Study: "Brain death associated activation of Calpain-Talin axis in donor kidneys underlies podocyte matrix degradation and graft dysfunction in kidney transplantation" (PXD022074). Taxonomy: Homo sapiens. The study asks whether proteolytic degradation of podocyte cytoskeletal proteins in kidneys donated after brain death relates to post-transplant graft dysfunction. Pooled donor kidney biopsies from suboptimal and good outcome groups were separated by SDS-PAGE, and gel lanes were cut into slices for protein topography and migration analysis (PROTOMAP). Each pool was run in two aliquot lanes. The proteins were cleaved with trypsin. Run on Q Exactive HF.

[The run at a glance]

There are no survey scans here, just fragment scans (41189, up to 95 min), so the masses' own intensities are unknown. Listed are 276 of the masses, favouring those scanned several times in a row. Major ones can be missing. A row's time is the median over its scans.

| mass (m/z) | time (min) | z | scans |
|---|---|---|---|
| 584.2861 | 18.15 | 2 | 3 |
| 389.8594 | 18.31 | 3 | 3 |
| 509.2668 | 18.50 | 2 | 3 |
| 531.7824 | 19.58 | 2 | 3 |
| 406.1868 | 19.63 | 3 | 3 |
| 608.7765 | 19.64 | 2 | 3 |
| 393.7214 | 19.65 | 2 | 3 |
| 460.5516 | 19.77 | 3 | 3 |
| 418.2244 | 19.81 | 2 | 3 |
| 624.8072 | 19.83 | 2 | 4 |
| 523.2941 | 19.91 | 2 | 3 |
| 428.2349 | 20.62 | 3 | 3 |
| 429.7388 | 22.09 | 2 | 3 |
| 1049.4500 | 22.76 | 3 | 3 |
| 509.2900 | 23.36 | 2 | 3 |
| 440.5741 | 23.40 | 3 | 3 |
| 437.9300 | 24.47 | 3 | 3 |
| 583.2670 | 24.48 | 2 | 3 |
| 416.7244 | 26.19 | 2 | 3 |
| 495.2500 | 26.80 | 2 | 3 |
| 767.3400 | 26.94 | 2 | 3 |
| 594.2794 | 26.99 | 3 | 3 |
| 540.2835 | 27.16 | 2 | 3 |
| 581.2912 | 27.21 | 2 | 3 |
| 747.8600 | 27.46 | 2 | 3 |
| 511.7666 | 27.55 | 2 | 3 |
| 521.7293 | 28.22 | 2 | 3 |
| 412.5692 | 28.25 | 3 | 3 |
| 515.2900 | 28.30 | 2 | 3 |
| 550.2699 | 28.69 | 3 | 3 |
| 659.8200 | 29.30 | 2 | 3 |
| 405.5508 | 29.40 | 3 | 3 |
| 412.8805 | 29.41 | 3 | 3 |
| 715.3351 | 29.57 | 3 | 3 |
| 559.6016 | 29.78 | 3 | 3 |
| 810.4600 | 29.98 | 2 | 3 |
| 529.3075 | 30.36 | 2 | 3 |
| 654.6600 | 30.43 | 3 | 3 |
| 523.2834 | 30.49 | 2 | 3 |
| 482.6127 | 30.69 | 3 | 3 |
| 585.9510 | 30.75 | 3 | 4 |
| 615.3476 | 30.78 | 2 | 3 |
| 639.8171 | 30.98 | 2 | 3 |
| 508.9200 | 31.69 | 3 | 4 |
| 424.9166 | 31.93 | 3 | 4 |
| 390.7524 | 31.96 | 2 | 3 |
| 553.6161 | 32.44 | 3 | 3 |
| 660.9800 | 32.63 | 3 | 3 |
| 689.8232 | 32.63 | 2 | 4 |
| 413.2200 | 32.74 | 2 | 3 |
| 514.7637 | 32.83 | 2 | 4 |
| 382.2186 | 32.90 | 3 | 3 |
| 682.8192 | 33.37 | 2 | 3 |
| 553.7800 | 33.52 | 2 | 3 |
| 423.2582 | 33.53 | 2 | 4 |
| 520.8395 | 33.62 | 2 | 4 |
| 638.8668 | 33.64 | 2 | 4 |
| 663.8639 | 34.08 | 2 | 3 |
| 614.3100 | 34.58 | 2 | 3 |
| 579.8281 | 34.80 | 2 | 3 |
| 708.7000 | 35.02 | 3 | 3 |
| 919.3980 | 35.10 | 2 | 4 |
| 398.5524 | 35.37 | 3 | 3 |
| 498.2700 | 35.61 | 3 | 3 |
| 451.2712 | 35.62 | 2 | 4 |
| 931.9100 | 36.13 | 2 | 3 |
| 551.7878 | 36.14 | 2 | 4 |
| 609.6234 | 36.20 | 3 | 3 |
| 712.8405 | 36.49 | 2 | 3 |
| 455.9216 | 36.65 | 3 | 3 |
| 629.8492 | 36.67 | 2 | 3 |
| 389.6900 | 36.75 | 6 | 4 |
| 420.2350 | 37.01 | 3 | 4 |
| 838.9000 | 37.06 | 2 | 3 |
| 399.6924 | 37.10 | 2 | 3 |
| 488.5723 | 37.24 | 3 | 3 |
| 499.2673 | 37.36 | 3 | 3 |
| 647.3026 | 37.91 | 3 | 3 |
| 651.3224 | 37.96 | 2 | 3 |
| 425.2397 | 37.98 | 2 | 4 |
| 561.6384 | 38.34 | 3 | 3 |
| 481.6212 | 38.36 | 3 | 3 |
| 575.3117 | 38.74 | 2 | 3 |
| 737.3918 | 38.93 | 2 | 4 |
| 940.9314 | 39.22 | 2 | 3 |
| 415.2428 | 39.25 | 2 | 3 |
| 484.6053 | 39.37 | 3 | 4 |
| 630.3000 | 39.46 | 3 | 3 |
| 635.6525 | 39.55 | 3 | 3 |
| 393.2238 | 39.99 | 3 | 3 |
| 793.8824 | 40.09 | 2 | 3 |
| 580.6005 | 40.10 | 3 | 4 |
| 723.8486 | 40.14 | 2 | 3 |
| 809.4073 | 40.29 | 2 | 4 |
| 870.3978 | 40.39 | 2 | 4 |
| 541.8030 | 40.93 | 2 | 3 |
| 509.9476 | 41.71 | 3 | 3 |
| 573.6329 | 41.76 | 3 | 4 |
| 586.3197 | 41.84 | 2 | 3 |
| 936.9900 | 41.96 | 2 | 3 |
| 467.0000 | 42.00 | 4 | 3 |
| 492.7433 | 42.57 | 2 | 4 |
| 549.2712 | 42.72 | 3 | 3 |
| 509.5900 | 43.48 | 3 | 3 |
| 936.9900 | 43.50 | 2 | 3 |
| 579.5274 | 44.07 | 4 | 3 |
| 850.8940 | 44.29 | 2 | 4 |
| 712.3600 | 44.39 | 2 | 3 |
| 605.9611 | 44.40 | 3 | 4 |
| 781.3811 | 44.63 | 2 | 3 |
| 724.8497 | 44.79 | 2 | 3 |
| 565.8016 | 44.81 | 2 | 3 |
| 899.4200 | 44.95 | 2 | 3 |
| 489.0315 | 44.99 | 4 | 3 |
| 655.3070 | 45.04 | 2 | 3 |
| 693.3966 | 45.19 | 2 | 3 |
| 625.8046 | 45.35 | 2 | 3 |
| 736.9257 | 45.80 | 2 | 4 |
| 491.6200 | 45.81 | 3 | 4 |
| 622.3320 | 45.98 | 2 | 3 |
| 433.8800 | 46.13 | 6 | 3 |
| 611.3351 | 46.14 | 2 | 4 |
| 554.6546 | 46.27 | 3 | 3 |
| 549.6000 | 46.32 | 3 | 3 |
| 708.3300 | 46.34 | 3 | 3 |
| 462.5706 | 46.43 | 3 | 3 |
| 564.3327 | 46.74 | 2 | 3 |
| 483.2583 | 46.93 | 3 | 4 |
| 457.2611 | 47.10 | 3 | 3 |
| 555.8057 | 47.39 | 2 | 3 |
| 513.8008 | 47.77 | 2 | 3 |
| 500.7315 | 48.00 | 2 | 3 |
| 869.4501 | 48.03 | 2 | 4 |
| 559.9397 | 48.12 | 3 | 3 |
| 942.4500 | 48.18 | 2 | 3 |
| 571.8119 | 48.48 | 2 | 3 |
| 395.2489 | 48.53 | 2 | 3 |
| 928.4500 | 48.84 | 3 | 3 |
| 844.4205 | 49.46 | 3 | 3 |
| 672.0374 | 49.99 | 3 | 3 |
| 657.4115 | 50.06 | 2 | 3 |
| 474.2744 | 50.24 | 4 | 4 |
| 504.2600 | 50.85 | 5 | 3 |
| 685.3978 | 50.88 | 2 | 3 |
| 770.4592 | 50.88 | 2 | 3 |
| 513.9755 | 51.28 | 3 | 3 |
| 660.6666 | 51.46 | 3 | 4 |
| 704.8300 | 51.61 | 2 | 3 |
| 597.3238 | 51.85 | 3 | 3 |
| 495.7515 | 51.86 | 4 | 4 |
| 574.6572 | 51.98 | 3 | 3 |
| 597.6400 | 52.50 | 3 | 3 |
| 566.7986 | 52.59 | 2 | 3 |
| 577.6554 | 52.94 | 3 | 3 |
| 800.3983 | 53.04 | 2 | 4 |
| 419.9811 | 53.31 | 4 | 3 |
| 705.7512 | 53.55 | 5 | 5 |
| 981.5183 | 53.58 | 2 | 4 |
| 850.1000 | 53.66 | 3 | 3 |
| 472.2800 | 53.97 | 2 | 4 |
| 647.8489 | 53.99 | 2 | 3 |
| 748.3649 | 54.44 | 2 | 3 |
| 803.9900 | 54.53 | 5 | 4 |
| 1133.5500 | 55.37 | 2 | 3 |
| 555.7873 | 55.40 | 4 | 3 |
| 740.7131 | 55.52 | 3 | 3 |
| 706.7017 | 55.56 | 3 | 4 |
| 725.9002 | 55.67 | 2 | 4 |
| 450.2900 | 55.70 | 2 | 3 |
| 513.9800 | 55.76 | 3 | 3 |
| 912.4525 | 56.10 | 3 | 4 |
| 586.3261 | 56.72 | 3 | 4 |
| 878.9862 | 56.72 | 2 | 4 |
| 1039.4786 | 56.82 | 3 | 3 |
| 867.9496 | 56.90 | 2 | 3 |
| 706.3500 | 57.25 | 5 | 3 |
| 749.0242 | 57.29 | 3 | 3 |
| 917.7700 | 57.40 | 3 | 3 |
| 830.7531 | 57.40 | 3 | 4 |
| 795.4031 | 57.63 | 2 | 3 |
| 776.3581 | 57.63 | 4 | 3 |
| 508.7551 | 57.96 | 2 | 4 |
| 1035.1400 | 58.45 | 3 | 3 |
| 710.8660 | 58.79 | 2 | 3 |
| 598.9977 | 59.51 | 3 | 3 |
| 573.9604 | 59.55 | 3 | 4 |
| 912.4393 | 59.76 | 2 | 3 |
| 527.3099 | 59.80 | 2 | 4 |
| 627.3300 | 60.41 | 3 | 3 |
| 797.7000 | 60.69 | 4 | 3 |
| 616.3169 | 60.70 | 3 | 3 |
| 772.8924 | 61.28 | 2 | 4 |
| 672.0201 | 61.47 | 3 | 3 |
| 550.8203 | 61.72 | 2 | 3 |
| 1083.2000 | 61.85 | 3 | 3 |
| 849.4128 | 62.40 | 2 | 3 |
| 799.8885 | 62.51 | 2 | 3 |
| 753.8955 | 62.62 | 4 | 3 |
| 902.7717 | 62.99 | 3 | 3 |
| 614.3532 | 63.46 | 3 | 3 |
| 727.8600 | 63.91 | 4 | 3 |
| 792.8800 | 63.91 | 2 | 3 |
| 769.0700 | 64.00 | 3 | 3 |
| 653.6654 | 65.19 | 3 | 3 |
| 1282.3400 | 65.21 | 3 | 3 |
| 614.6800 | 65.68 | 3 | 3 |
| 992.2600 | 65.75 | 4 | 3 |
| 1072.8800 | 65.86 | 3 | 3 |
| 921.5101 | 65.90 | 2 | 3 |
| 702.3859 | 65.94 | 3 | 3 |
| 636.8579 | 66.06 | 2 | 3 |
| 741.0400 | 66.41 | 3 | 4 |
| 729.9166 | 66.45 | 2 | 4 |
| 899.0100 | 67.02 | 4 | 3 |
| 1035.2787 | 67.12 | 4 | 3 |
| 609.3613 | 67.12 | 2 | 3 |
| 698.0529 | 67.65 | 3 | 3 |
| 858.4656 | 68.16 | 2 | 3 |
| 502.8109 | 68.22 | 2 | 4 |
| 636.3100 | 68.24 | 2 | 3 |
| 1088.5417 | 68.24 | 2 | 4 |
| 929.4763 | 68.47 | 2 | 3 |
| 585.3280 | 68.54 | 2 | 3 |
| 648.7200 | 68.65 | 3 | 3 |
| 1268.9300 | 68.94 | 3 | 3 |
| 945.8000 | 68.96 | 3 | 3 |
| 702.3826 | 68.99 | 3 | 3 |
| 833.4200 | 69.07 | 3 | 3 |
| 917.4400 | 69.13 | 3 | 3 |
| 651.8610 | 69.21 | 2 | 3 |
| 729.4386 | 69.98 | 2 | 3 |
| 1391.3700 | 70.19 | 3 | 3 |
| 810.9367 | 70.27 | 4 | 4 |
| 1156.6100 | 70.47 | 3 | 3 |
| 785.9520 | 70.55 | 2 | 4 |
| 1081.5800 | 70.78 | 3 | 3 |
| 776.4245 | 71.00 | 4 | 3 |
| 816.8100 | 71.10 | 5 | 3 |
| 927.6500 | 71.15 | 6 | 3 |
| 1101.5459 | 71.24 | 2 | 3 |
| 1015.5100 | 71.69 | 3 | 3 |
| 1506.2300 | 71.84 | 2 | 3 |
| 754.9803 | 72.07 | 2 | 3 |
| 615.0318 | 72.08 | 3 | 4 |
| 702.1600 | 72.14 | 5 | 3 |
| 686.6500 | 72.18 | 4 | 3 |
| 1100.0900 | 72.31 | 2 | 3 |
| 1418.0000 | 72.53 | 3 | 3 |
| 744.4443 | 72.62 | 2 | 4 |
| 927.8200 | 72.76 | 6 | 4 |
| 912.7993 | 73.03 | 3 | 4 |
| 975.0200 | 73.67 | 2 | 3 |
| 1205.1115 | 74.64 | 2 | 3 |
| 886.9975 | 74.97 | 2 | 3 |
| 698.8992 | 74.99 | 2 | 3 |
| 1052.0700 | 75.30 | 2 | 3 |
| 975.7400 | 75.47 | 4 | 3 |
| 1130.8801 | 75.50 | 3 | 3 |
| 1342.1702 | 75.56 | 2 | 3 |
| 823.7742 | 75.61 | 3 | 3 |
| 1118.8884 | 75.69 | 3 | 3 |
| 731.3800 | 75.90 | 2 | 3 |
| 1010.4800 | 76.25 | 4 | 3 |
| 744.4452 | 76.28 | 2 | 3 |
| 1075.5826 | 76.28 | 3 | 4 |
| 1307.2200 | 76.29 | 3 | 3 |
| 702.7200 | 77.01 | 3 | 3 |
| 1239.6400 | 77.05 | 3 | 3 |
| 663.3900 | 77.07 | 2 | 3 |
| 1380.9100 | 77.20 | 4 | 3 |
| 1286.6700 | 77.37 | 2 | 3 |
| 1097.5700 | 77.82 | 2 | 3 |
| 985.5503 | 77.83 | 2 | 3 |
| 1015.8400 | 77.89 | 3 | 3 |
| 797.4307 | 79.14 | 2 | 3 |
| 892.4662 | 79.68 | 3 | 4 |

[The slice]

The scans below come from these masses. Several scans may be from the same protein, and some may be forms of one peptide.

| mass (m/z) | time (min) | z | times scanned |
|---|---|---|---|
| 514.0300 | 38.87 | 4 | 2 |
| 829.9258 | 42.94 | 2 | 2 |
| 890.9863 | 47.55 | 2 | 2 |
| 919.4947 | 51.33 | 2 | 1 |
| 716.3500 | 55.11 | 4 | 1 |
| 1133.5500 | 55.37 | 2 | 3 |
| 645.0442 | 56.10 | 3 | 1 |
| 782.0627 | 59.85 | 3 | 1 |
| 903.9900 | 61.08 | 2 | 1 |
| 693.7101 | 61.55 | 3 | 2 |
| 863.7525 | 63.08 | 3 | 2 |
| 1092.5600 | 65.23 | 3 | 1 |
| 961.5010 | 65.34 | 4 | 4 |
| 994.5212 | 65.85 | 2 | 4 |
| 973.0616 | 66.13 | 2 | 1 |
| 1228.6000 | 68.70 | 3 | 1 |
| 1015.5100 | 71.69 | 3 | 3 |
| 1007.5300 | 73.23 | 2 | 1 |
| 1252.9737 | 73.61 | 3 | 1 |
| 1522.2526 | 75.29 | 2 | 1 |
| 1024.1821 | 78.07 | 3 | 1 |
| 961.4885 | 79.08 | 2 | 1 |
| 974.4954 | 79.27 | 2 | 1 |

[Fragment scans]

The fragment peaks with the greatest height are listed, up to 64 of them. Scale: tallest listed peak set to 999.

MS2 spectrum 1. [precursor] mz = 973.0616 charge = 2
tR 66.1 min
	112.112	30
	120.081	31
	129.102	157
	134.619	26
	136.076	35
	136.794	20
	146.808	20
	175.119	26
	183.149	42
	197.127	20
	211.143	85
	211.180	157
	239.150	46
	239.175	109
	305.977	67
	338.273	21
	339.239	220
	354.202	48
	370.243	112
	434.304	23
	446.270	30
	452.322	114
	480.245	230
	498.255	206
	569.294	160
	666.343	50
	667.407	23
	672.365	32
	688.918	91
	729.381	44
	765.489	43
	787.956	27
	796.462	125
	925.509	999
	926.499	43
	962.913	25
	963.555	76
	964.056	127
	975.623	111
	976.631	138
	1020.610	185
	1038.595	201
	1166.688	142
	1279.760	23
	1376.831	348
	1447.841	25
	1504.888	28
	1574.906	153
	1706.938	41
Fragment assignments: y1+ 175.119, y4+ 446.270, y6+ 672.365, y7+ 729.381, y9+ 925.509, y10+ 1038.595, y11+ 1166.688, y12+ 1279.760, y13+ 1376.831, y13++ 688.918, y14+ 1447.841, y15+ 1504.888, y16++ 796.462, y17+ 1706.938, b2+ 239.175, b3+ 354.202, b5+ 498.255, b6+ 569.294, b7+ 666.343, b10+ 1020.610, y16-NH3+ 1574.906, y16-NH3++ 787.956, b5-H2O+ 480.245, a2+ 211.180, p-H2O++ 964.056, internal PI-CO 183.149, internal PV 197.127, internal PI 211.143, internal PIK 339.239, internal PIKI 452.322
Top candidate: [+26.0157]-VLDSGAPIKIPVGPETLGR
ID confidence: very likely

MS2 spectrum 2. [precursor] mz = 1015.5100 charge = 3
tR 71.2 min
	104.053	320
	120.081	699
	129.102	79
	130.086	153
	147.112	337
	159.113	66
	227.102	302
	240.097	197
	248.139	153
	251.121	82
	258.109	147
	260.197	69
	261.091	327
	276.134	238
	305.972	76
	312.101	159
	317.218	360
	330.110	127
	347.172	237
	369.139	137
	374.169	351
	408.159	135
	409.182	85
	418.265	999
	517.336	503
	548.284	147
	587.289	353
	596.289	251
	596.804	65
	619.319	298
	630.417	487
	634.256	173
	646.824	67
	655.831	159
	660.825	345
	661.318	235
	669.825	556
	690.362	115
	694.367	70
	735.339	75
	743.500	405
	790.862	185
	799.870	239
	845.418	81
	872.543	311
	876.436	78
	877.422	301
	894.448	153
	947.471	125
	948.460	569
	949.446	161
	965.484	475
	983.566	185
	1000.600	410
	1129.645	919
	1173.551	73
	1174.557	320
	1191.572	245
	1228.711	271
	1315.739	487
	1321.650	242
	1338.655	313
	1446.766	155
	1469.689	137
Fragment assignments: y1+ 147.112, y2+ 260.197, y3+ 317.218, y3++ 159.113, y4+ 418.265, y5+ 517.336, y6+ 630.417, y7+ 743.500, y8+ 872.543, y9+ 1000.600, y10+ 1129.645, y11+ 1228.711, y12+ 1315.739, b2+ 276.134, b3+ 347.172, b6+ 694.367, b8+ 894.448, b9+ 965.484, b11+ 1191.572, b11++ 596.289, b12+ 1338.655, b12++ 669.825, b13+ 1469.689, b13++ 735.339, b14++ 799.870, y1-H2O+ 129.102, y1-NH3+ 130.086, y9-NH3+ 983.566, y15-NH3++ 845.418, b8-H2O+ 876.436, b8-NH3+ 877.422, b9-H2O+ 947.471, b9-NH3+ 948.460, b11-NH3+ 1174.557, b11-H2O++ 587.289, b12-H2O++ 660.825, b12-NH3++ 661.318, b14-H2O++ 790.862, a2+ 248.139, internal PE 227.102, internal EQ-H2O 240.097, internal EQ 258.109, internal ME 261.091, internal PEF 374.169, internal EFM 408.159, internal HAEA 409.182, internal PIHAE 548.284, internal PIHAEA 619.319, internal PEFME 634.256, immonium M 104.053, immonium F 120.081
Top candidate: QFAPIHAEAPEFMEMSVEQEILVTGIK
ID confidence: near certain

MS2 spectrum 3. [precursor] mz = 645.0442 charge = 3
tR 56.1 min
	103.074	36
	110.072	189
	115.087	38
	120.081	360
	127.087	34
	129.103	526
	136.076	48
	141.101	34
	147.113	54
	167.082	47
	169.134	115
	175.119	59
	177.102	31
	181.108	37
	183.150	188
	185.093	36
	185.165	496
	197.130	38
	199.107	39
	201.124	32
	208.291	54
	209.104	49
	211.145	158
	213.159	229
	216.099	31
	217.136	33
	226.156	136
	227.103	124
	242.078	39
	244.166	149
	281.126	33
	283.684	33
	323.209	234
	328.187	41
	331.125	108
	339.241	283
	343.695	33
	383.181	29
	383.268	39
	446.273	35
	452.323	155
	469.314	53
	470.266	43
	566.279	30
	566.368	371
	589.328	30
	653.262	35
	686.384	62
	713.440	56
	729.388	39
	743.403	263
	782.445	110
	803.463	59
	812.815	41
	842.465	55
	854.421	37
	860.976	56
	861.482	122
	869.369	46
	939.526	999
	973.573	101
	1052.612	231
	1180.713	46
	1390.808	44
Fragment assignments: y1+ 175.119, y4+ 446.273, y5+ 589.328, y6+ 686.384, y6++ 343.695, y7+ 743.403, y8+ 842.465, y9+ 939.526, y9++ 470.266, y10+ 1052.612, y11+ 1180.713, y16++ 803.463, y17++ 860.976, b2+ 213.159, b3+ 328.187, a2+ 185.165, internal SGA 216.099, internal DSGA 331.125, internal PIK 339.241, internal PIKI 452.323
Top candidate: VLDSGAPIKIPVGPE[+14.0157]TLGR
ID confidence: very likely

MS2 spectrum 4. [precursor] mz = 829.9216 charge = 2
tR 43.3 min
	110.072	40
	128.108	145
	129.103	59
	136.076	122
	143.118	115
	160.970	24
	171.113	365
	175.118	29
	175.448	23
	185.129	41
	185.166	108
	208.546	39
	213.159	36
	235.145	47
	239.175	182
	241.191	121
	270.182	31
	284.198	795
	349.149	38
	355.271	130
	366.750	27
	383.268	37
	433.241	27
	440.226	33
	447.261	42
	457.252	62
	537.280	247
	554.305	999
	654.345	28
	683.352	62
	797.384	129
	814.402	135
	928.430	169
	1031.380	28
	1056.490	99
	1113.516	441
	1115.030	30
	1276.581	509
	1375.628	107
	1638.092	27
Fragment assignments: no assignments
Top candidate: no peptide assigned

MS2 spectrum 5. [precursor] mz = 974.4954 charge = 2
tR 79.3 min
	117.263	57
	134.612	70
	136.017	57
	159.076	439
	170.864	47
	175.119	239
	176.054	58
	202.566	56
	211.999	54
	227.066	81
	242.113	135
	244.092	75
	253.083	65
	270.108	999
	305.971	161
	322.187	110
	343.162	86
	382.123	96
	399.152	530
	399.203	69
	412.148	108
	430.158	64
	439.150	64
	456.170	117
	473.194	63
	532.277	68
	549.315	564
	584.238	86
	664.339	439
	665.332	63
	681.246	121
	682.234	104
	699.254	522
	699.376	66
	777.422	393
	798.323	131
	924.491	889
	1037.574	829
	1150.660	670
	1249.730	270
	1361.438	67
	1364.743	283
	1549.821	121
Fragment assignments: y1+ 175.119, y2+ 322.187, y4+ 549.315, y5+ 664.339, y6+ 777.422, y7+ 924.491, y8+ 1037.574, y9+ 1150.660, y10+ 1249.730, y11+ 1364.743, y13+ 1549.821, b2+ 270.108, b3+ 399.152, b4+ 456.170, b5+ 584.238, b6+ 699.254, b7+ 798.323, b2-NH3+ 253.083, b3-NH3+ 382.123, b4-NH3+ 439.150, b6-H2O+ 681.246, b6-NH3+ 682.234, a2+ 242.113, internal QD 244.092, internal QDV 343.162, internal EGQD 430.158
Top candidate: [+26.0157]-DQEGQDVLLFIDNIFR
ID confidence: very likely

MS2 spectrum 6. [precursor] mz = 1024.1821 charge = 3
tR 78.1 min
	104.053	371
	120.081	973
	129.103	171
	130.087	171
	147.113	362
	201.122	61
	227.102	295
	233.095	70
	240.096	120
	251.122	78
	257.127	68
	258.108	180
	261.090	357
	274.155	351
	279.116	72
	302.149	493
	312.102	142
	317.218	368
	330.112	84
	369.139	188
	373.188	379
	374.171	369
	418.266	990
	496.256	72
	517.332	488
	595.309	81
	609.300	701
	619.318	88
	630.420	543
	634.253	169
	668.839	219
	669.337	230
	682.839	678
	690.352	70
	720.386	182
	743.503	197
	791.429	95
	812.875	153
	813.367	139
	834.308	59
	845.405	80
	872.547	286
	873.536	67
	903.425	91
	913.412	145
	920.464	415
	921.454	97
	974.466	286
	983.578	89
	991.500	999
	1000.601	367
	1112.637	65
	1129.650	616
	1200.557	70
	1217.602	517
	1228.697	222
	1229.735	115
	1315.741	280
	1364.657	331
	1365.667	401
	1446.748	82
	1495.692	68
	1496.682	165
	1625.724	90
Relative to scan 2, this peptide measures about 26.02 Da heavier. Shared peaks include scan 2's y5+, y6+, y7+, y8+, y9+, y10+, y11+ and y12+. Shifted by that mass: scan 2's b2+ to 302.149, b3+ to 373.188, b6+ to 720.386, b8+ to 920.464, b9+ to 991.500.
Fragment assignments: y1+ 147.113, y3+ 317.218, y4+ 418.266, y5+ 517.332, y6+ 630.420, y7+ 743.503, y8+ 872.547, y9+ 1000.601, y10+ 1129.650, y11+ 1228.697, y12+ 1315.741, b2+ 302.149, b3+ 373.188, b6+ 720.386, b7+ 791.429, b8+ 920.464, b9+ 991.500, b9++ 496.256, b11+ 1217.602, b11++ 609.300, b12+ 1364.657, b12++ 682.839, b13+ 1495.692, b14++ 812.875, y1-H2O+ 129.103, y1-NH3+ 130.087, y4-NH3++ 201.122, y9-NH3+ 983.578, y10-NH3+ 1112.637, b8-NH3+ 903.425, b9-NH3+ 974.466, b11-NH3+ 1200.557, b16-NH3++ 913.412, a2+ 274.155, internal PE 227.102, internal ME-CO 233.095, internal EQ-H2O 240.096, internal FM-CO 251.122, internal EQ 258.108, internal ME 261.090, internal FM 279.116, internal PEF 374.171, internal PIHAEA 619.318, internal PEFME 634.253, immonium M 104.053, immonium F 120.081, b12+ isotope 1365.667
Top candidate: [+26.0157]-QFAPIHAEAPEFMEMSVEQEILVTGIK
ID confidence: very likely

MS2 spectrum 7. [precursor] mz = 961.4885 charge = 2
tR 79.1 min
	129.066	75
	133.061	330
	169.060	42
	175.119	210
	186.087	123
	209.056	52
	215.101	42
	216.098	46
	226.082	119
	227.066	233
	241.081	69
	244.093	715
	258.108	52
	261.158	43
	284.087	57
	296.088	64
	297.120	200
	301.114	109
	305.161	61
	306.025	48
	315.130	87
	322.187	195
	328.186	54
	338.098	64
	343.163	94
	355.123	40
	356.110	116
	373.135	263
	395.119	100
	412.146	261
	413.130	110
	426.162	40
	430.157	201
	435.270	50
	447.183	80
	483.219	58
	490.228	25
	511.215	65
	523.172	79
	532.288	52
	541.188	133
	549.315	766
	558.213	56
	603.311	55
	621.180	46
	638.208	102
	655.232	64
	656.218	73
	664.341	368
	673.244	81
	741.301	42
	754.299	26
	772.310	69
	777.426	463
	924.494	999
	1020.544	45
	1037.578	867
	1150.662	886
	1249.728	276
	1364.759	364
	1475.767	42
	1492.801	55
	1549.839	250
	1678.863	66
Compared with scan 5, this peptide measures about 26.01 Da lighter. Recurring here: scan 5's y5+, y6+, y7+, y8+, y9+, y10+, y11+ and y13+. Shifted by that mass: that scan's b2+ to 244.093, b3+ to 373.135, b4+ to 430.157, b5+ to 558.213, b6+ to 673.244.
Fragment assignments: y1+ 175.119, y2+ 322.187, y3+ 435.270, y4+ 549.315, y5+ 664.341, y6+ 777.426, y7+ 924.494, y8+ 1037.578, y9+ 1150.662, y10+ 1249.728, y11+ 1364.759, y13+ 1549.839, b2+ 244.093, b3+ 373.135, b4+ 430.157, b5+ 558.213, b6+ 673.244, b7+ 772.310, y2-NH3+ 305.161, y4-NH3+ 532.288, y8-NH3+ 1020.544, b2-H2O+ 226.082, b2-NH3+ 227.066, b3-H2O+ 355.123, b3-NH3+ 356.110, b4-H2O+ 412.146, b4-NH3+ 413.130, b5-NH3+ 541.188, b6-H2O+ 655.232, b6-NH3+ 656.218, b7-H2O+ 754.299, a2+ 216.098, internal GQ 186.087, internal DV 215.101, internal QE 258.108, internal LF 261.158, internal QEG-H2O 297.120, internal GQD 301.114, internal QEG 315.130, internal DVL 328.186, internal QDV 343.163, internal FIDN 490.228
Top candidate: DQEGQDVLLFIDNIFR
ID confidence: near certain

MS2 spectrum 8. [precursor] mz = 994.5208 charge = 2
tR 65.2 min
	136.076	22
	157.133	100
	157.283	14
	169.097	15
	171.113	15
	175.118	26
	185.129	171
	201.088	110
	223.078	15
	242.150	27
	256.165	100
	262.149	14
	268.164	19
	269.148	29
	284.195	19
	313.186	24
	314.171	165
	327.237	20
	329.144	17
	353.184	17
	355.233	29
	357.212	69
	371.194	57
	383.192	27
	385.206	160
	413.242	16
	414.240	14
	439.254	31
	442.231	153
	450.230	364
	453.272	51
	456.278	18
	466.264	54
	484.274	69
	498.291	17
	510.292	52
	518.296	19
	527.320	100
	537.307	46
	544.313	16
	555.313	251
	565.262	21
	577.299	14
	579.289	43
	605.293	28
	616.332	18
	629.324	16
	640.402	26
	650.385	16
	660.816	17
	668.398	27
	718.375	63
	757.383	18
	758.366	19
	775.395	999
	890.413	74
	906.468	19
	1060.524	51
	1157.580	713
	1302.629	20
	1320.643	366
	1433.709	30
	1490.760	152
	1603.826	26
Fragment assignments: y1+ 175.118, y2+ 262.149, y4+ 450.230, y5+ 565.262, y7+ 775.395, y8+ 890.413, y10+ 1060.524, y11+ 1157.580, y11++ 579.289, y12+ 1320.643, y12++ 660.816, y13+ 1433.709, y14+ 1490.760, y15+ 1603.826, b2+ 185.129, b3+ 256.165, b4+ 385.206, b5+ 498.291, b6+ 555.313, b7+ 668.398, y7-H2O+ 757.383, y7-NH3+ 758.366, y12-H2O+ 1302.629, b6-H2O+ 537.307, b7-H2O+ 650.385, a2+ 157.133, a4+ 357.212, a6+ 527.320, a7+ 640.402, internal PA 169.097, internal LG 171.113, internal AE 201.088, internal PAV 268.164, internal LGI 284.195, internal IAE 314.171, internal AELG 371.194, internal PAVD 383.192, internal ELGI 413.242, immonium Y 136.076
Top candidate: AIAELGIYPAVDPLDSTSR
ID confidence: near certain

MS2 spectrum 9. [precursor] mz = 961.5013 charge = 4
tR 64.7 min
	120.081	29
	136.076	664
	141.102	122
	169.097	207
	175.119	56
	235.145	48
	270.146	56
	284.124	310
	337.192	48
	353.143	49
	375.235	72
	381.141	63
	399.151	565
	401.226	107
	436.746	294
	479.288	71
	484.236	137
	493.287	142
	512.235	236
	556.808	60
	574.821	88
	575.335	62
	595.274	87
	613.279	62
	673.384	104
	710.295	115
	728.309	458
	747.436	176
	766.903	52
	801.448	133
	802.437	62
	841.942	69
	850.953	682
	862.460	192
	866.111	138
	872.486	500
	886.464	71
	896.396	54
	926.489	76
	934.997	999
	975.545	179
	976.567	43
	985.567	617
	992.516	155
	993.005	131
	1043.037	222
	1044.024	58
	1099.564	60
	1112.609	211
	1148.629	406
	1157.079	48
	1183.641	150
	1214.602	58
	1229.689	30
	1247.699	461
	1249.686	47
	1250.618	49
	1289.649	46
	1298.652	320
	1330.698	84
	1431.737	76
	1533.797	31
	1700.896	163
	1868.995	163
Fragment assignments: y1+ 175.119, y3+ 375.235, y7+ 747.436, y8+ 862.460, y9+ 975.545, y10+ 1112.609, y10++ 556.808, y11+ 1183.641, y12+ 1330.698, y13+ 1431.737, y14++ 766.903, y15++ 802.437, y16+ 1700.896, y16++ 850.953, y17++ 886.464, y18+ 1868.995, y18++ 934.997, y19++ 992.516, y20++ 1043.037, y21++ 1099.564, y22++ 1157.079, y23++ 1214.602, y25++ 1298.652, y25+++ 866.111, b7+ 673.384, b7++ 337.192, b8+ 801.448, b8++ 401.226, b9+ 872.486, b9++ 436.746, b10+ 985.567, b10++ 493.287, b11+ 1148.629, b11++ 574.821, b12+ 1247.699, y16-H2O++ 841.942, y18-NH3++ 926.489, y25-H2O++ 1289.649, b2-NH3+ 169.097, b5-H2O++ 235.145, b12-H2O+ 1229.689, internal PAT 270.146, internal PAD 284.124, internal PADD 399.151, internal PADDL 512.235, internal PADDLT 613.279, immonium F 120.081, immonium Y 136.076
Top candidate: KGSITSVQAIYVPADDLTDPAPATTFAHLDATTVLSR
ID confidence: near certain

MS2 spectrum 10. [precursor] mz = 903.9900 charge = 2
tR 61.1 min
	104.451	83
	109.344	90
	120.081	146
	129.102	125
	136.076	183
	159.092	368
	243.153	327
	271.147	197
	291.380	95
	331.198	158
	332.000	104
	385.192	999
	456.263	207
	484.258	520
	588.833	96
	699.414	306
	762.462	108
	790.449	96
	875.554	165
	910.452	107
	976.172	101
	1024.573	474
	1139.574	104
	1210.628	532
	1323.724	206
Fragment assignments: y6+ 699.414, y9+ 1024.573, y12+ 1323.724, b2+ 271.147, b3+ 385.192, b4+ 484.258, y1-H2O+ 129.102, a2+ 243.153, a4+ 456.263
Top candidate: [+26.0157]-IMNVIGEPIDERGPIK
ID confidence: toss-up

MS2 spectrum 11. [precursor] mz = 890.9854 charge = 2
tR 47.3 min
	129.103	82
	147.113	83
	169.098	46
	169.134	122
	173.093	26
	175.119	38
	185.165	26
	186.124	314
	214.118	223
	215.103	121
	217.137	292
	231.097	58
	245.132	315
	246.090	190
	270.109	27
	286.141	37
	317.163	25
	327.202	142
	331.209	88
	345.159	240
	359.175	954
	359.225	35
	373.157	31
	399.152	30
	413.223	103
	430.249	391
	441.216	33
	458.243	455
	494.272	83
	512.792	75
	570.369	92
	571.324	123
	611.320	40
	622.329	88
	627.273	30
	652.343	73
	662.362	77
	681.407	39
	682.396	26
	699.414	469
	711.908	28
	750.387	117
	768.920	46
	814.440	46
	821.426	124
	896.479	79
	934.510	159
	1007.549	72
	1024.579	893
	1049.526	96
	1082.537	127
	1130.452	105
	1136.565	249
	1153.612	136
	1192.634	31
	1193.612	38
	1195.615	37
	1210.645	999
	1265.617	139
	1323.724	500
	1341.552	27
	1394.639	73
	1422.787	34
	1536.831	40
Fragment assignments: y1+ 147.113, y5+ 570.369, y6+ 699.414, y7+ 814.440, y9+ 1024.579, y9++ 512.792, y10+ 1153.612, y11+ 1210.645, y12+ 1323.724, y12++ 662.362, y13+ 1422.787, y13++ 711.908, y14+ 1536.831, y14++ 768.920, b2+ 245.132, b3+ 359.175, b4+ 458.243, b5+ 571.324, b10+ 1082.537, y1-H2O+ 129.103, y6-H2O+ 681.407, y6-NH3+ 682.396, y9-NH3+ 1007.549, y11-H2O+ 1192.634, y11-NH3+ 1193.612, b4-NH3+ 441.216, b6-NH3+ 611.320, a2+ 217.137, a4+ 430.249, internal NV-CO 186.124, internal NV 214.118, internal MN 246.090, internal NVI 327.202, internal MNV 345.159
Top candidate: IMNVIGEPIDERGPIK
ID confidence: near certain

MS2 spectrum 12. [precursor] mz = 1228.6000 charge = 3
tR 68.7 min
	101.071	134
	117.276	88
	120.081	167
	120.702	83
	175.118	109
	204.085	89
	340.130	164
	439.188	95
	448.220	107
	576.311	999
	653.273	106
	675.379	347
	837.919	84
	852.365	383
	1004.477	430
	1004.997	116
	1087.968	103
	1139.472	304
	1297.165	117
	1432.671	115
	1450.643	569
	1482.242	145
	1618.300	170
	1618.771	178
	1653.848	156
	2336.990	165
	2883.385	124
Fragment assignments: y1+ 175.118, y7+ 852.365, y10+ 1139.472, y13+ 1450.643, y24++ 1297.165, y31++ 1618.771, b4+ 448.220, b29++ 1482.242, y13-H2O+ 1432.671, b32-NH3++ 1618.300, immonium Q 101.071, immonium F 120.081
Top candidate: FTQAGSEVSALLGRIPSAVGYQ[+0.9840]PTLATDMGTMQER
ID confidence: long shot
Not ruled out: FTQAGSEVSALLGRIPSAVGYQPTLATDMGTMQER picked at isotope +1, long shot
The 1 Da shift has two readings: isotope or deamidation.

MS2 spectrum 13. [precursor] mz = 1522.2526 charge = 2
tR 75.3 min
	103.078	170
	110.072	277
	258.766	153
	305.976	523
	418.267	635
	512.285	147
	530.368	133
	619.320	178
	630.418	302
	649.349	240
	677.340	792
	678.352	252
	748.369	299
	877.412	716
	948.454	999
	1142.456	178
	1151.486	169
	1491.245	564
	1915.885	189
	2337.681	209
Fragment assignments: y4+ 418.267, y6+ 630.418, b6+ 677.340, b7+ 748.369, b8+ 877.412, b9+ 948.454, internal PIHAEA 619.320, immonium H 110.072
Top candidate: [-17.0265]-QFAPIHAEAPEFM[+15.9949]EMSVEQEILVTGIK
ID confidence: long shot
Not ruled out: [-17.0265]-QFAPIHAEAPEFMEM[+15.9949]SVEQEILVTGIK, long shot
Positional isomers that this scan does not fully resolve.

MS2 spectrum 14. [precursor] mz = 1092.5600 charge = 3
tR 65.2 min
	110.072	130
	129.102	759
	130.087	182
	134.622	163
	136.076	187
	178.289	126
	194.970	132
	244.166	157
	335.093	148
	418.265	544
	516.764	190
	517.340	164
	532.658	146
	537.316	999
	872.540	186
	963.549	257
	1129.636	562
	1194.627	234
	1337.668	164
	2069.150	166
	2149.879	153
Fragment assignments: y4+ 418.265, y5+ 517.340, y8+ 872.540, y10+ 1129.636, b11+ 1194.627, y1-H2O+ 129.102, y1-NH3+ 130.087, immonium H 110.072
Top candidate: TKQFAPIHAEAPEFMEMSVEQEILVTGIK picked at isotope +2
ID confidence: toss-up

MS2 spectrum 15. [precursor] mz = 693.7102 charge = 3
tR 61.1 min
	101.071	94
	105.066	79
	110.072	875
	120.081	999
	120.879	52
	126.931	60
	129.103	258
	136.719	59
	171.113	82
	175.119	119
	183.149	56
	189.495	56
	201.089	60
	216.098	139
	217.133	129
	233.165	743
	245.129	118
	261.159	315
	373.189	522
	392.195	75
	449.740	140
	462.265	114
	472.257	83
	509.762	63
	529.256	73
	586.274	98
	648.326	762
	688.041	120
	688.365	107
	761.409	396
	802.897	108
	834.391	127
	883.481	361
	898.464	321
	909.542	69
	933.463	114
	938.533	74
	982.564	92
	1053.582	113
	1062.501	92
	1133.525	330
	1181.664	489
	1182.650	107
Fragment assignments: no assignments
Top candidate: unidentified

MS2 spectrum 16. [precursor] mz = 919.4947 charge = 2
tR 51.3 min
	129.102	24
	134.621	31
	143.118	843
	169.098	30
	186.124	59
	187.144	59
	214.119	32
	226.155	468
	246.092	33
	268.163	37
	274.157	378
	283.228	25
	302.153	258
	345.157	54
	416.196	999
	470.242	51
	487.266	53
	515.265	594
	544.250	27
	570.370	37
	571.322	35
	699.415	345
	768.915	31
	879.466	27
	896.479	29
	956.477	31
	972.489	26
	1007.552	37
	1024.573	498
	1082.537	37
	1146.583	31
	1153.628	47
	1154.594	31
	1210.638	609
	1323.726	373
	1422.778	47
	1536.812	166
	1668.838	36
Fragment assignments: y5+ 570.370, y6+ 699.415, y9+ 1024.573, y10+ 1153.628, y11+ 1210.638, y12+ 1323.726, y13+ 1422.778, y14+ 1536.812, y14++ 768.915, b2+ 302.153, b3+ 416.196, b4+ 515.265, y1-H2O+ 129.102, y9-NH3+ 1007.552, a2+ 274.157, a4+ 487.266, internal NV-CO 186.124, internal NV 214.119, internal GPI 268.163
Top candidate: IM[+57.0215]NVIGEPIDERGPIK
ID confidence: toss-up
Not ruled out: [+57.0215]-IMNVIGEPIDERGPIK, long shot
Positional isomers that this scan does not fully resolve.

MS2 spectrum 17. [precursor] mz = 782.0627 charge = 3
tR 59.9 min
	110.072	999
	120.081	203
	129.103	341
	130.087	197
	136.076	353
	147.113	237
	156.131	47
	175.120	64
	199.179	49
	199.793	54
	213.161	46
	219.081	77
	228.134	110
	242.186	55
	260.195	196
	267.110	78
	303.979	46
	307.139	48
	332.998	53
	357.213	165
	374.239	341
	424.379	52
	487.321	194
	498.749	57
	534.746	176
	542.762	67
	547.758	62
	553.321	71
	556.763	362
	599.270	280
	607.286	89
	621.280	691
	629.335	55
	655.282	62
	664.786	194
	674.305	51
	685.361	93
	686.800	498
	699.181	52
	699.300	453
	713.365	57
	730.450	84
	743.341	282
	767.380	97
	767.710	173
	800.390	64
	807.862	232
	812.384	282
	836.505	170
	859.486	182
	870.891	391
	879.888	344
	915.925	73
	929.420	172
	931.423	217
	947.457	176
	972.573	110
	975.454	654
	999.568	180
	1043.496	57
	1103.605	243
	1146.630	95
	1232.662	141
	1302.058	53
Fragment assignments: y1+ 147.113, y2+ 260.195, y3+ 374.239, y4+ 487.321, y7+ 730.450, y8+ 859.486, y9+ 972.573, y10+ 1103.605, y11+ 1232.662, y12++ 685.361, b6+ 699.300, b7+ 812.384, b8+ 975.454, b9++ 556.763, b10++ 621.280, b11++ 686.800, b12++ 743.341, b13++ 807.862, b15++ 879.888, b16++ 929.420, y1-H2O+ 129.103, y1-NH3+ 130.087, y2-H2O+ 242.186, y3-NH3+ 357.213, b9-H2O++ 547.758, b15-H2O++ 870.891, a8+ 947.457, internal VI 213.161, internal IN 228.134, internal HE 267.110, immonium H 110.072, immonium Y 136.076
Top candidate: [+26.0157]-TREGNDLYHEMIESGVINLK
ID confidence: toss-up

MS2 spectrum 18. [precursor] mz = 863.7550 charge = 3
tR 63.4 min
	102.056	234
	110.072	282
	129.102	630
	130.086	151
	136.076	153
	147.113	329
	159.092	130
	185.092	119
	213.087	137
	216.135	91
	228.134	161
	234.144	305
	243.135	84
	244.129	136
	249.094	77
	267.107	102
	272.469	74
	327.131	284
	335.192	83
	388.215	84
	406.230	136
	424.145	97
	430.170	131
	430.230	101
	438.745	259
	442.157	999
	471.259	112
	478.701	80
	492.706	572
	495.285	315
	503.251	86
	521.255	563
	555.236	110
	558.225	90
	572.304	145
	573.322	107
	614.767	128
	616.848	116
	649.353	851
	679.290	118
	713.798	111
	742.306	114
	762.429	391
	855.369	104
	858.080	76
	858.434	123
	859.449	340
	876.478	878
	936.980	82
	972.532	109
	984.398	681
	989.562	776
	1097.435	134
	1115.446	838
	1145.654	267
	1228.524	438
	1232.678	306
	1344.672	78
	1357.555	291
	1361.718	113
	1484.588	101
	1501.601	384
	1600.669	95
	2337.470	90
Fragment assignments: y1+ 147.113, y2+ 234.144, y3+ 335.192, y4+ 406.230, y5+ 521.255, y6+ 649.353, y7+ 762.429, y8+ 876.478, y8++ 438.745, y9+ 989.562, y9++ 495.285, y11+ 1145.654, y11++ 573.322, y12+ 1232.678, y12++ 616.848, y13+ 1361.718, b2+ 213.087, b3+ 327.131, b4+ 442.157, b5+ 555.236, b7+ 855.369, b8+ 984.398, b8++ 492.706, b9+ 1115.446, b9++ 558.225, b10+ 1228.524, b10++ 614.767, b11+ 1357.555, b11++ 679.290, b13+ 1501.601, b14+ 1600.669, y1-H2O+ 129.102, y1-NH3+ 130.086, y2-H2O+ 216.135, y3-H2O++ 159.092, y4-H2O+ 388.215, y5-H2O+ 503.251, y8-NH3+ 859.449, y8-NH3++ 430.230, y9-NH3+ 972.532, b4-H2O+ 424.145, b9-H2O+ 1097.435, b12-H2O++ 713.798, b13-NH3+ 1484.588, b13-H2O++ 742.306, a2+ 185.092, p-NH3+++ 858.080, internal IN 228.134, internal IE 243.135, internal KD 244.129, internal HE 267.107, internal YHE 430.170, internal NLKD 471.259, immonium E 102.056, immonium H 110.072, immonium Y 136.076
Top candidate: [+26.0157]-EGNDLYHEMIESGVINLKDATSK
ID confidence: very likely

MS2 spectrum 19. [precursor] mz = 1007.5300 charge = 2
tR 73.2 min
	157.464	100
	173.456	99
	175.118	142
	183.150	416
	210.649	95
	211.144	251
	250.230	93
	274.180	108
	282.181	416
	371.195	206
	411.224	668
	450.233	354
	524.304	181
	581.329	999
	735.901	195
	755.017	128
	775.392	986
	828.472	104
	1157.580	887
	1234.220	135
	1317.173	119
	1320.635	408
Compared with scan 8, the neutral mass is about 26.02 Da heavier. The peaks in common include that scan's y1+, y4+, y7+, y11+ and y12+. Moved by the same mass: that scan's b2+ to 211.144, b3+ to 282.181, b4+ to 411.224, b5+ to 524.304, b6+ to 581.329.
Fragment assignments: y1+ 175.118, y4+ 450.233, y7+ 775.392, y11+ 1157.580, y12+ 1320.635, b2+ 211.144, b3+ 282.181, b4+ 411.224, b5+ 524.304, b6+ 581.329, a2+ 183.150, internal AELG 371.195
Top candidate: [+26.0157]-AIAELGIYPAVDPLDSTSR
ID confidence: very likely

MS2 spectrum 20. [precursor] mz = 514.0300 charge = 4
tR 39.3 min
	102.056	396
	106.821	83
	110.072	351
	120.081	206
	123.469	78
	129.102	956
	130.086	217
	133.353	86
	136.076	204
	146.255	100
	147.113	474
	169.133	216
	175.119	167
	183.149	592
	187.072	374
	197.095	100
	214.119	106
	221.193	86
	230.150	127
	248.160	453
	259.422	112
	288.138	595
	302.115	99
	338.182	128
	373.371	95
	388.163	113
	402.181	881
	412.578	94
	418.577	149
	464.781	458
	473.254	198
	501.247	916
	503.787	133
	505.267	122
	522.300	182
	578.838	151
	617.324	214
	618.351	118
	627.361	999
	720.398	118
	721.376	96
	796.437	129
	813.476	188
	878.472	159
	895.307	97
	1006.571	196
Fragment assignments: y1+ 147.113, y2+ 248.160, y8++ 464.781, y9++ 522.300, y10++ 578.838, y11++ 627.361, y11+++ 418.577, y13++ 720.398, b2+ 288.138, b3+ 402.181, b4+ 501.247, y1-NH3+ 130.086, y2-H2O+ 230.150, y11-H2O++ 618.351, a1+ 129.102, a4+ 473.254, internal GE 187.072, internal NV 214.119, immonium E 102.056
Top candidate: [+43.0058]-IMNVIGEPIDERGPIKTK
ID confidence: very likely

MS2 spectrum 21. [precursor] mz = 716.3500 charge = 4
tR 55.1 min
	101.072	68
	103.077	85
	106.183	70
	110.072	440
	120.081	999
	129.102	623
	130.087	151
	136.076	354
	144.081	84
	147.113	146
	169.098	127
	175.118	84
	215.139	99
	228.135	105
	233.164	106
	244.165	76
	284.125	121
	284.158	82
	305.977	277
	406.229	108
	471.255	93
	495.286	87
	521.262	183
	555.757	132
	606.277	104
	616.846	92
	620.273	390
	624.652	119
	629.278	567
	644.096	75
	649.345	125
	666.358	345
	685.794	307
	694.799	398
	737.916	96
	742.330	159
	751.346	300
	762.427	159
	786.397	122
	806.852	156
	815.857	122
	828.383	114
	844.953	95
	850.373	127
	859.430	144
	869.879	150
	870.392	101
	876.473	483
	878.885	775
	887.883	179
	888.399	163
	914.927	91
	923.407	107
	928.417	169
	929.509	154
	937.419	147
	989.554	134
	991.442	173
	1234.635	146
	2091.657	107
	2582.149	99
Fragment assignments: y1+ 147.113, y4+ 406.229, y5+ 521.262, y6+ 649.345, y7+ 762.427, y8+ 876.473, y9+ 989.554, y9++ 495.286, y12++ 616.846, y14++ 737.916, y17+++ 624.652, b7+ 828.383, b8+ 991.442, b10++ 629.278, b11++ 694.799, b12++ 751.346, b13++ 815.857, b15++ 887.883, b16++ 937.419, y1-H2O+ 129.102, y1-NH3+ 130.087, y16-NH3++ 859.430, b9-H2O++ 555.757, b10-H2O++ 620.273, b11-H2O++ 685.794, b12-H2O++ 742.330, b13-H2O++ 806.852, b14-H2O++ 850.373, b15-H2O++ 878.885, b16-H2O++ 928.417, internal IN 228.135, internal NLKD 471.255, immonium H 110.072, immonium Y 136.076
Top candidate: [+42.0106]-TREGNDLYHEMIESGVINLKDATSK
ID confidence: toss-up

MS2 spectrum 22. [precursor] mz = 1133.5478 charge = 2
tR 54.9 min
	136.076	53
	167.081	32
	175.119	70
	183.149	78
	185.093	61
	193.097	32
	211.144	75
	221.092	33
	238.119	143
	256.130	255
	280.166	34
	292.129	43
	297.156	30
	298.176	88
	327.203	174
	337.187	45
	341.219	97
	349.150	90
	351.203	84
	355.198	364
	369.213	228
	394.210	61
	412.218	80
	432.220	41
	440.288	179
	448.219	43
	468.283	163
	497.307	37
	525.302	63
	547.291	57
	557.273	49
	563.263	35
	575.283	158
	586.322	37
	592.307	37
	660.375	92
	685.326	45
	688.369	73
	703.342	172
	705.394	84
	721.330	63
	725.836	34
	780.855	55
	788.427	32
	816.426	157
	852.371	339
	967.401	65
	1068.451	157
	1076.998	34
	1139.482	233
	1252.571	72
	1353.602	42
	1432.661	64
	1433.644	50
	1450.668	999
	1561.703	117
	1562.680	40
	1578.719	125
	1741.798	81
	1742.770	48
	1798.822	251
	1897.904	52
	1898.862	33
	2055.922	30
Fragment assignments: y1+ 175.119, y3+ 432.220, y4+ 563.263, y6+ 721.330, y7+ 852.371, y8+ 967.401, y9+ 1068.451, y10+ 1139.482, y11+ 1252.571, y12+ 1353.602, y13+ 1450.668, y13++ 725.836, y14+ 1578.719, y15+ 1741.798, y16+ 1798.822, y17+ 1897.904, y19+ 2055.922, y20++ 1076.998, b2+ 211.144, b3+ 298.176, b4+ 369.213, b5+ 468.283, b6+ 525.302, b7+ 688.369, b8+ 816.426, y13-H2O+ 1432.661, y13-NH3+ 1433.644, y14-NH3+ 1561.703, y14-H2O++ 780.855, b3-H2O+ 280.166, b4-H2O+ 351.203, a2+ 183.149, a4+ 341.219, a5+ 440.288, a6+ 497.307, a7+ 660.375, a8+ 788.427, internal PS-H2O 167.081, internal PS 185.093, internal GY-CO 193.097, internal GY 221.092, internal PSA-H2O 238.119, internal PSA 256.130, internal YQ 292.129, internal GYQ 349.150, internal PSAV 355.198, internal PSAVG 412.218, internal VGYQ 448.219, internal PSAVGY 575.283, immonium Y 136.076
Top candidate: IPSAVGYQPTLATDMGTMQER
ID confidence: near certain

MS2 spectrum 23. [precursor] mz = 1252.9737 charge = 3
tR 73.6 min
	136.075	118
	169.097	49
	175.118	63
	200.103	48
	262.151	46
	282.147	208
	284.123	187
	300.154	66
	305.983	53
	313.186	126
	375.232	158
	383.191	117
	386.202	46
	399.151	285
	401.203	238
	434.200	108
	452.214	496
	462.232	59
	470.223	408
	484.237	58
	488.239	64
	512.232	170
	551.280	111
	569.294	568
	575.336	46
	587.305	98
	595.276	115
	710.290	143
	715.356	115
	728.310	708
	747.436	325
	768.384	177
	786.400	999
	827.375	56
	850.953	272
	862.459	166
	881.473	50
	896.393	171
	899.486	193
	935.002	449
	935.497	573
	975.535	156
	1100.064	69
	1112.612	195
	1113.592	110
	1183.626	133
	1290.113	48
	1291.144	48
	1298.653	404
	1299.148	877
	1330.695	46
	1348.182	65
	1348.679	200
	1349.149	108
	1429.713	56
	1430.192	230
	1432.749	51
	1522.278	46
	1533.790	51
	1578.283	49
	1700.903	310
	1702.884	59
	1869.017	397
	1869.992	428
Relative to scan 9, this peptide measures about 86.08 Da lighter. The peaks in common include that scan's y10+, y11+, y12+, y16+, y16++, y18+, y18++ and y25++. Moved by the same mass: scan 9's b7+ to 587.305 (b6+ here), b8+ to 715.356 (b7+ here), b9+ to 786.400 (b8+ here), b10+ to 899.486 (b9+ here).
Fragment assignments: y1+ 175.118, y2+ 262.151, y3+ 375.232, y7+ 747.436, y8+ 862.459, y9+ 975.535, y10+ 1112.612, y11+ 1183.626, y12+ 1330.695, y16+ 1700.903, y16++ 850.953, y18+ 1869.017, y18++ 935.002, y25++ 1298.653, y26++ 1348.182, y27++ 1429.713, b3+ 300.154, b4+ 401.203, b5+ 488.239, b6+ 587.305, b7+ 715.356, b8+ 786.400, b9+ 899.486, y25-NH3++ 1290.113, b3-H2O+ 282.147, b4-H2O+ 383.191, b5-H2O+ 470.223, b6-H2O+ 569.294, b8-H2O+ 768.384, b9-H2O+ 881.473, internal PA 169.097, internal QA 200.103, internal PAD 284.123, internal QAI 313.186, internal SVQA 386.202, internal PADD 399.151, internal PADDL 512.232, immonium Y 136.075, y18++ isotope 935.497, y25++ isotope 1299.148, y26++ isotope 1348.679
Top candidate: [+42.0106]-GSITSVQAIYVPADDLTDPAPATTFAHLDATTVLSR
ID confidence: very likely

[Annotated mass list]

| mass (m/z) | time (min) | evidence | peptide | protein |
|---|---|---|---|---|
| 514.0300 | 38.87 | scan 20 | [+43.0058]-IMNVIGEPIDERGPIKTK | ATP5F1B |
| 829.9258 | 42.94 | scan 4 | unknown | - |
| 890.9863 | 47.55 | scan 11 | IMNVIGEPIDERGPIK | ATP5F1B |
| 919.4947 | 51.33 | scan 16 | IM[+57.0215]NVIGEPIDERGPIK (only a guess) | ATP5F1B, if the peptide is right |
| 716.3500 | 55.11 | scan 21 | [+42.0106]-TREGNDLYHEMIESGVINLKDATSK (only a guess) | ATP5F1B, if the peptide is right |
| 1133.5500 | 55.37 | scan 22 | IPSAVGYQPTLATDMGTMQER | ATP5F1B |
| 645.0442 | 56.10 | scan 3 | VLDSGAPIKIPVGPE[+14.0157]TLGR | ATP5F1B |
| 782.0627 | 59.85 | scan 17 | [+26.0157]-TREGNDLYHEMIESGVINLK (uncertain) | ATP5F1B, if the peptide is right |
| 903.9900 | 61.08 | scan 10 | [+26.0157]-IMNVIGEPIDERGPIK (only a guess) | ATP5F1B, if the peptide is right |
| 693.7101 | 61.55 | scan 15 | unknown | - |
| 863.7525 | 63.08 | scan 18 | [+26.0157]-EGNDLYHEMIESGVINLKDATSK | ATP5F1B |
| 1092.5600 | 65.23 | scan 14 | TKQFAPIHAEAPEFMEMSVEQEILVTGIK picked at isotope +2 (uncertain) | ATP5F1B, if the peptide is right |
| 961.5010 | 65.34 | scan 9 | KGSITSVQAIYVPADDLTDPAPATTFAHLDATTVLSR | ATP5F1B |
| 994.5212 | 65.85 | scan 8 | AIAELGIYPAVDPLDSTSR | ATP5F1B |
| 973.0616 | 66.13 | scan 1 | [+26.0157]-VLDSGAPIKIPVGPETLGR | ATP5F1B |
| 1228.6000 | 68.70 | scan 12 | FTQAGSEVSALLGRIPSAVGYQ[+0.9840]PTLATDMGTMQER (only a guess) | ATP5F1B, if the peptide is right |
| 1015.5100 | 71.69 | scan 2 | QFAPIHAEAPEFMEMSVEQEILVTGIK | ATP5F1B |
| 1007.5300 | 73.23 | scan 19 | [+26.0157]-AIAELGIYPAVDPLDSTSR | ATP5F1B |
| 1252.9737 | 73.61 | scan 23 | [+42.0106]-GSITSVQAIYVPADDLTDPAPATTFAHLDATTVLSR | ATP5F1B |
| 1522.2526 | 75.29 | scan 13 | [-17.0265]-QFAPIHAEAPEFM[+15.9949]EMSVEQEILVTGIK (only a guess) | ATP5F1B, if the peptide is right |
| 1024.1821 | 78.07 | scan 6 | [+26.0157]-QFAPIHAEAPEFMEMSVEQEILVTGIK | ATP5F1B |
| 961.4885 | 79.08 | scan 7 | DQEGQDVLLFIDNIFR | ATP5F1B |
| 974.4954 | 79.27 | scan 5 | [+26.0157]-DQEGQDVLLFIDNIFR | ATP5F1B |

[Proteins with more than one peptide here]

- Scans 1, 2, 3, 5, 6, 7, 8, 9, 11, 18, 19, 20, 22 and 23: 10 peptides of ATP synthase F(1) complex subunit beta, mitochondrial (ATP5F1B, P06576). These scans cover residues 125-188, 242-264, 295-310, 325-345 and 351-406 of its 529 residues. Scans 10, 12, 13, 14, 16, 17 and 21 may belong here too.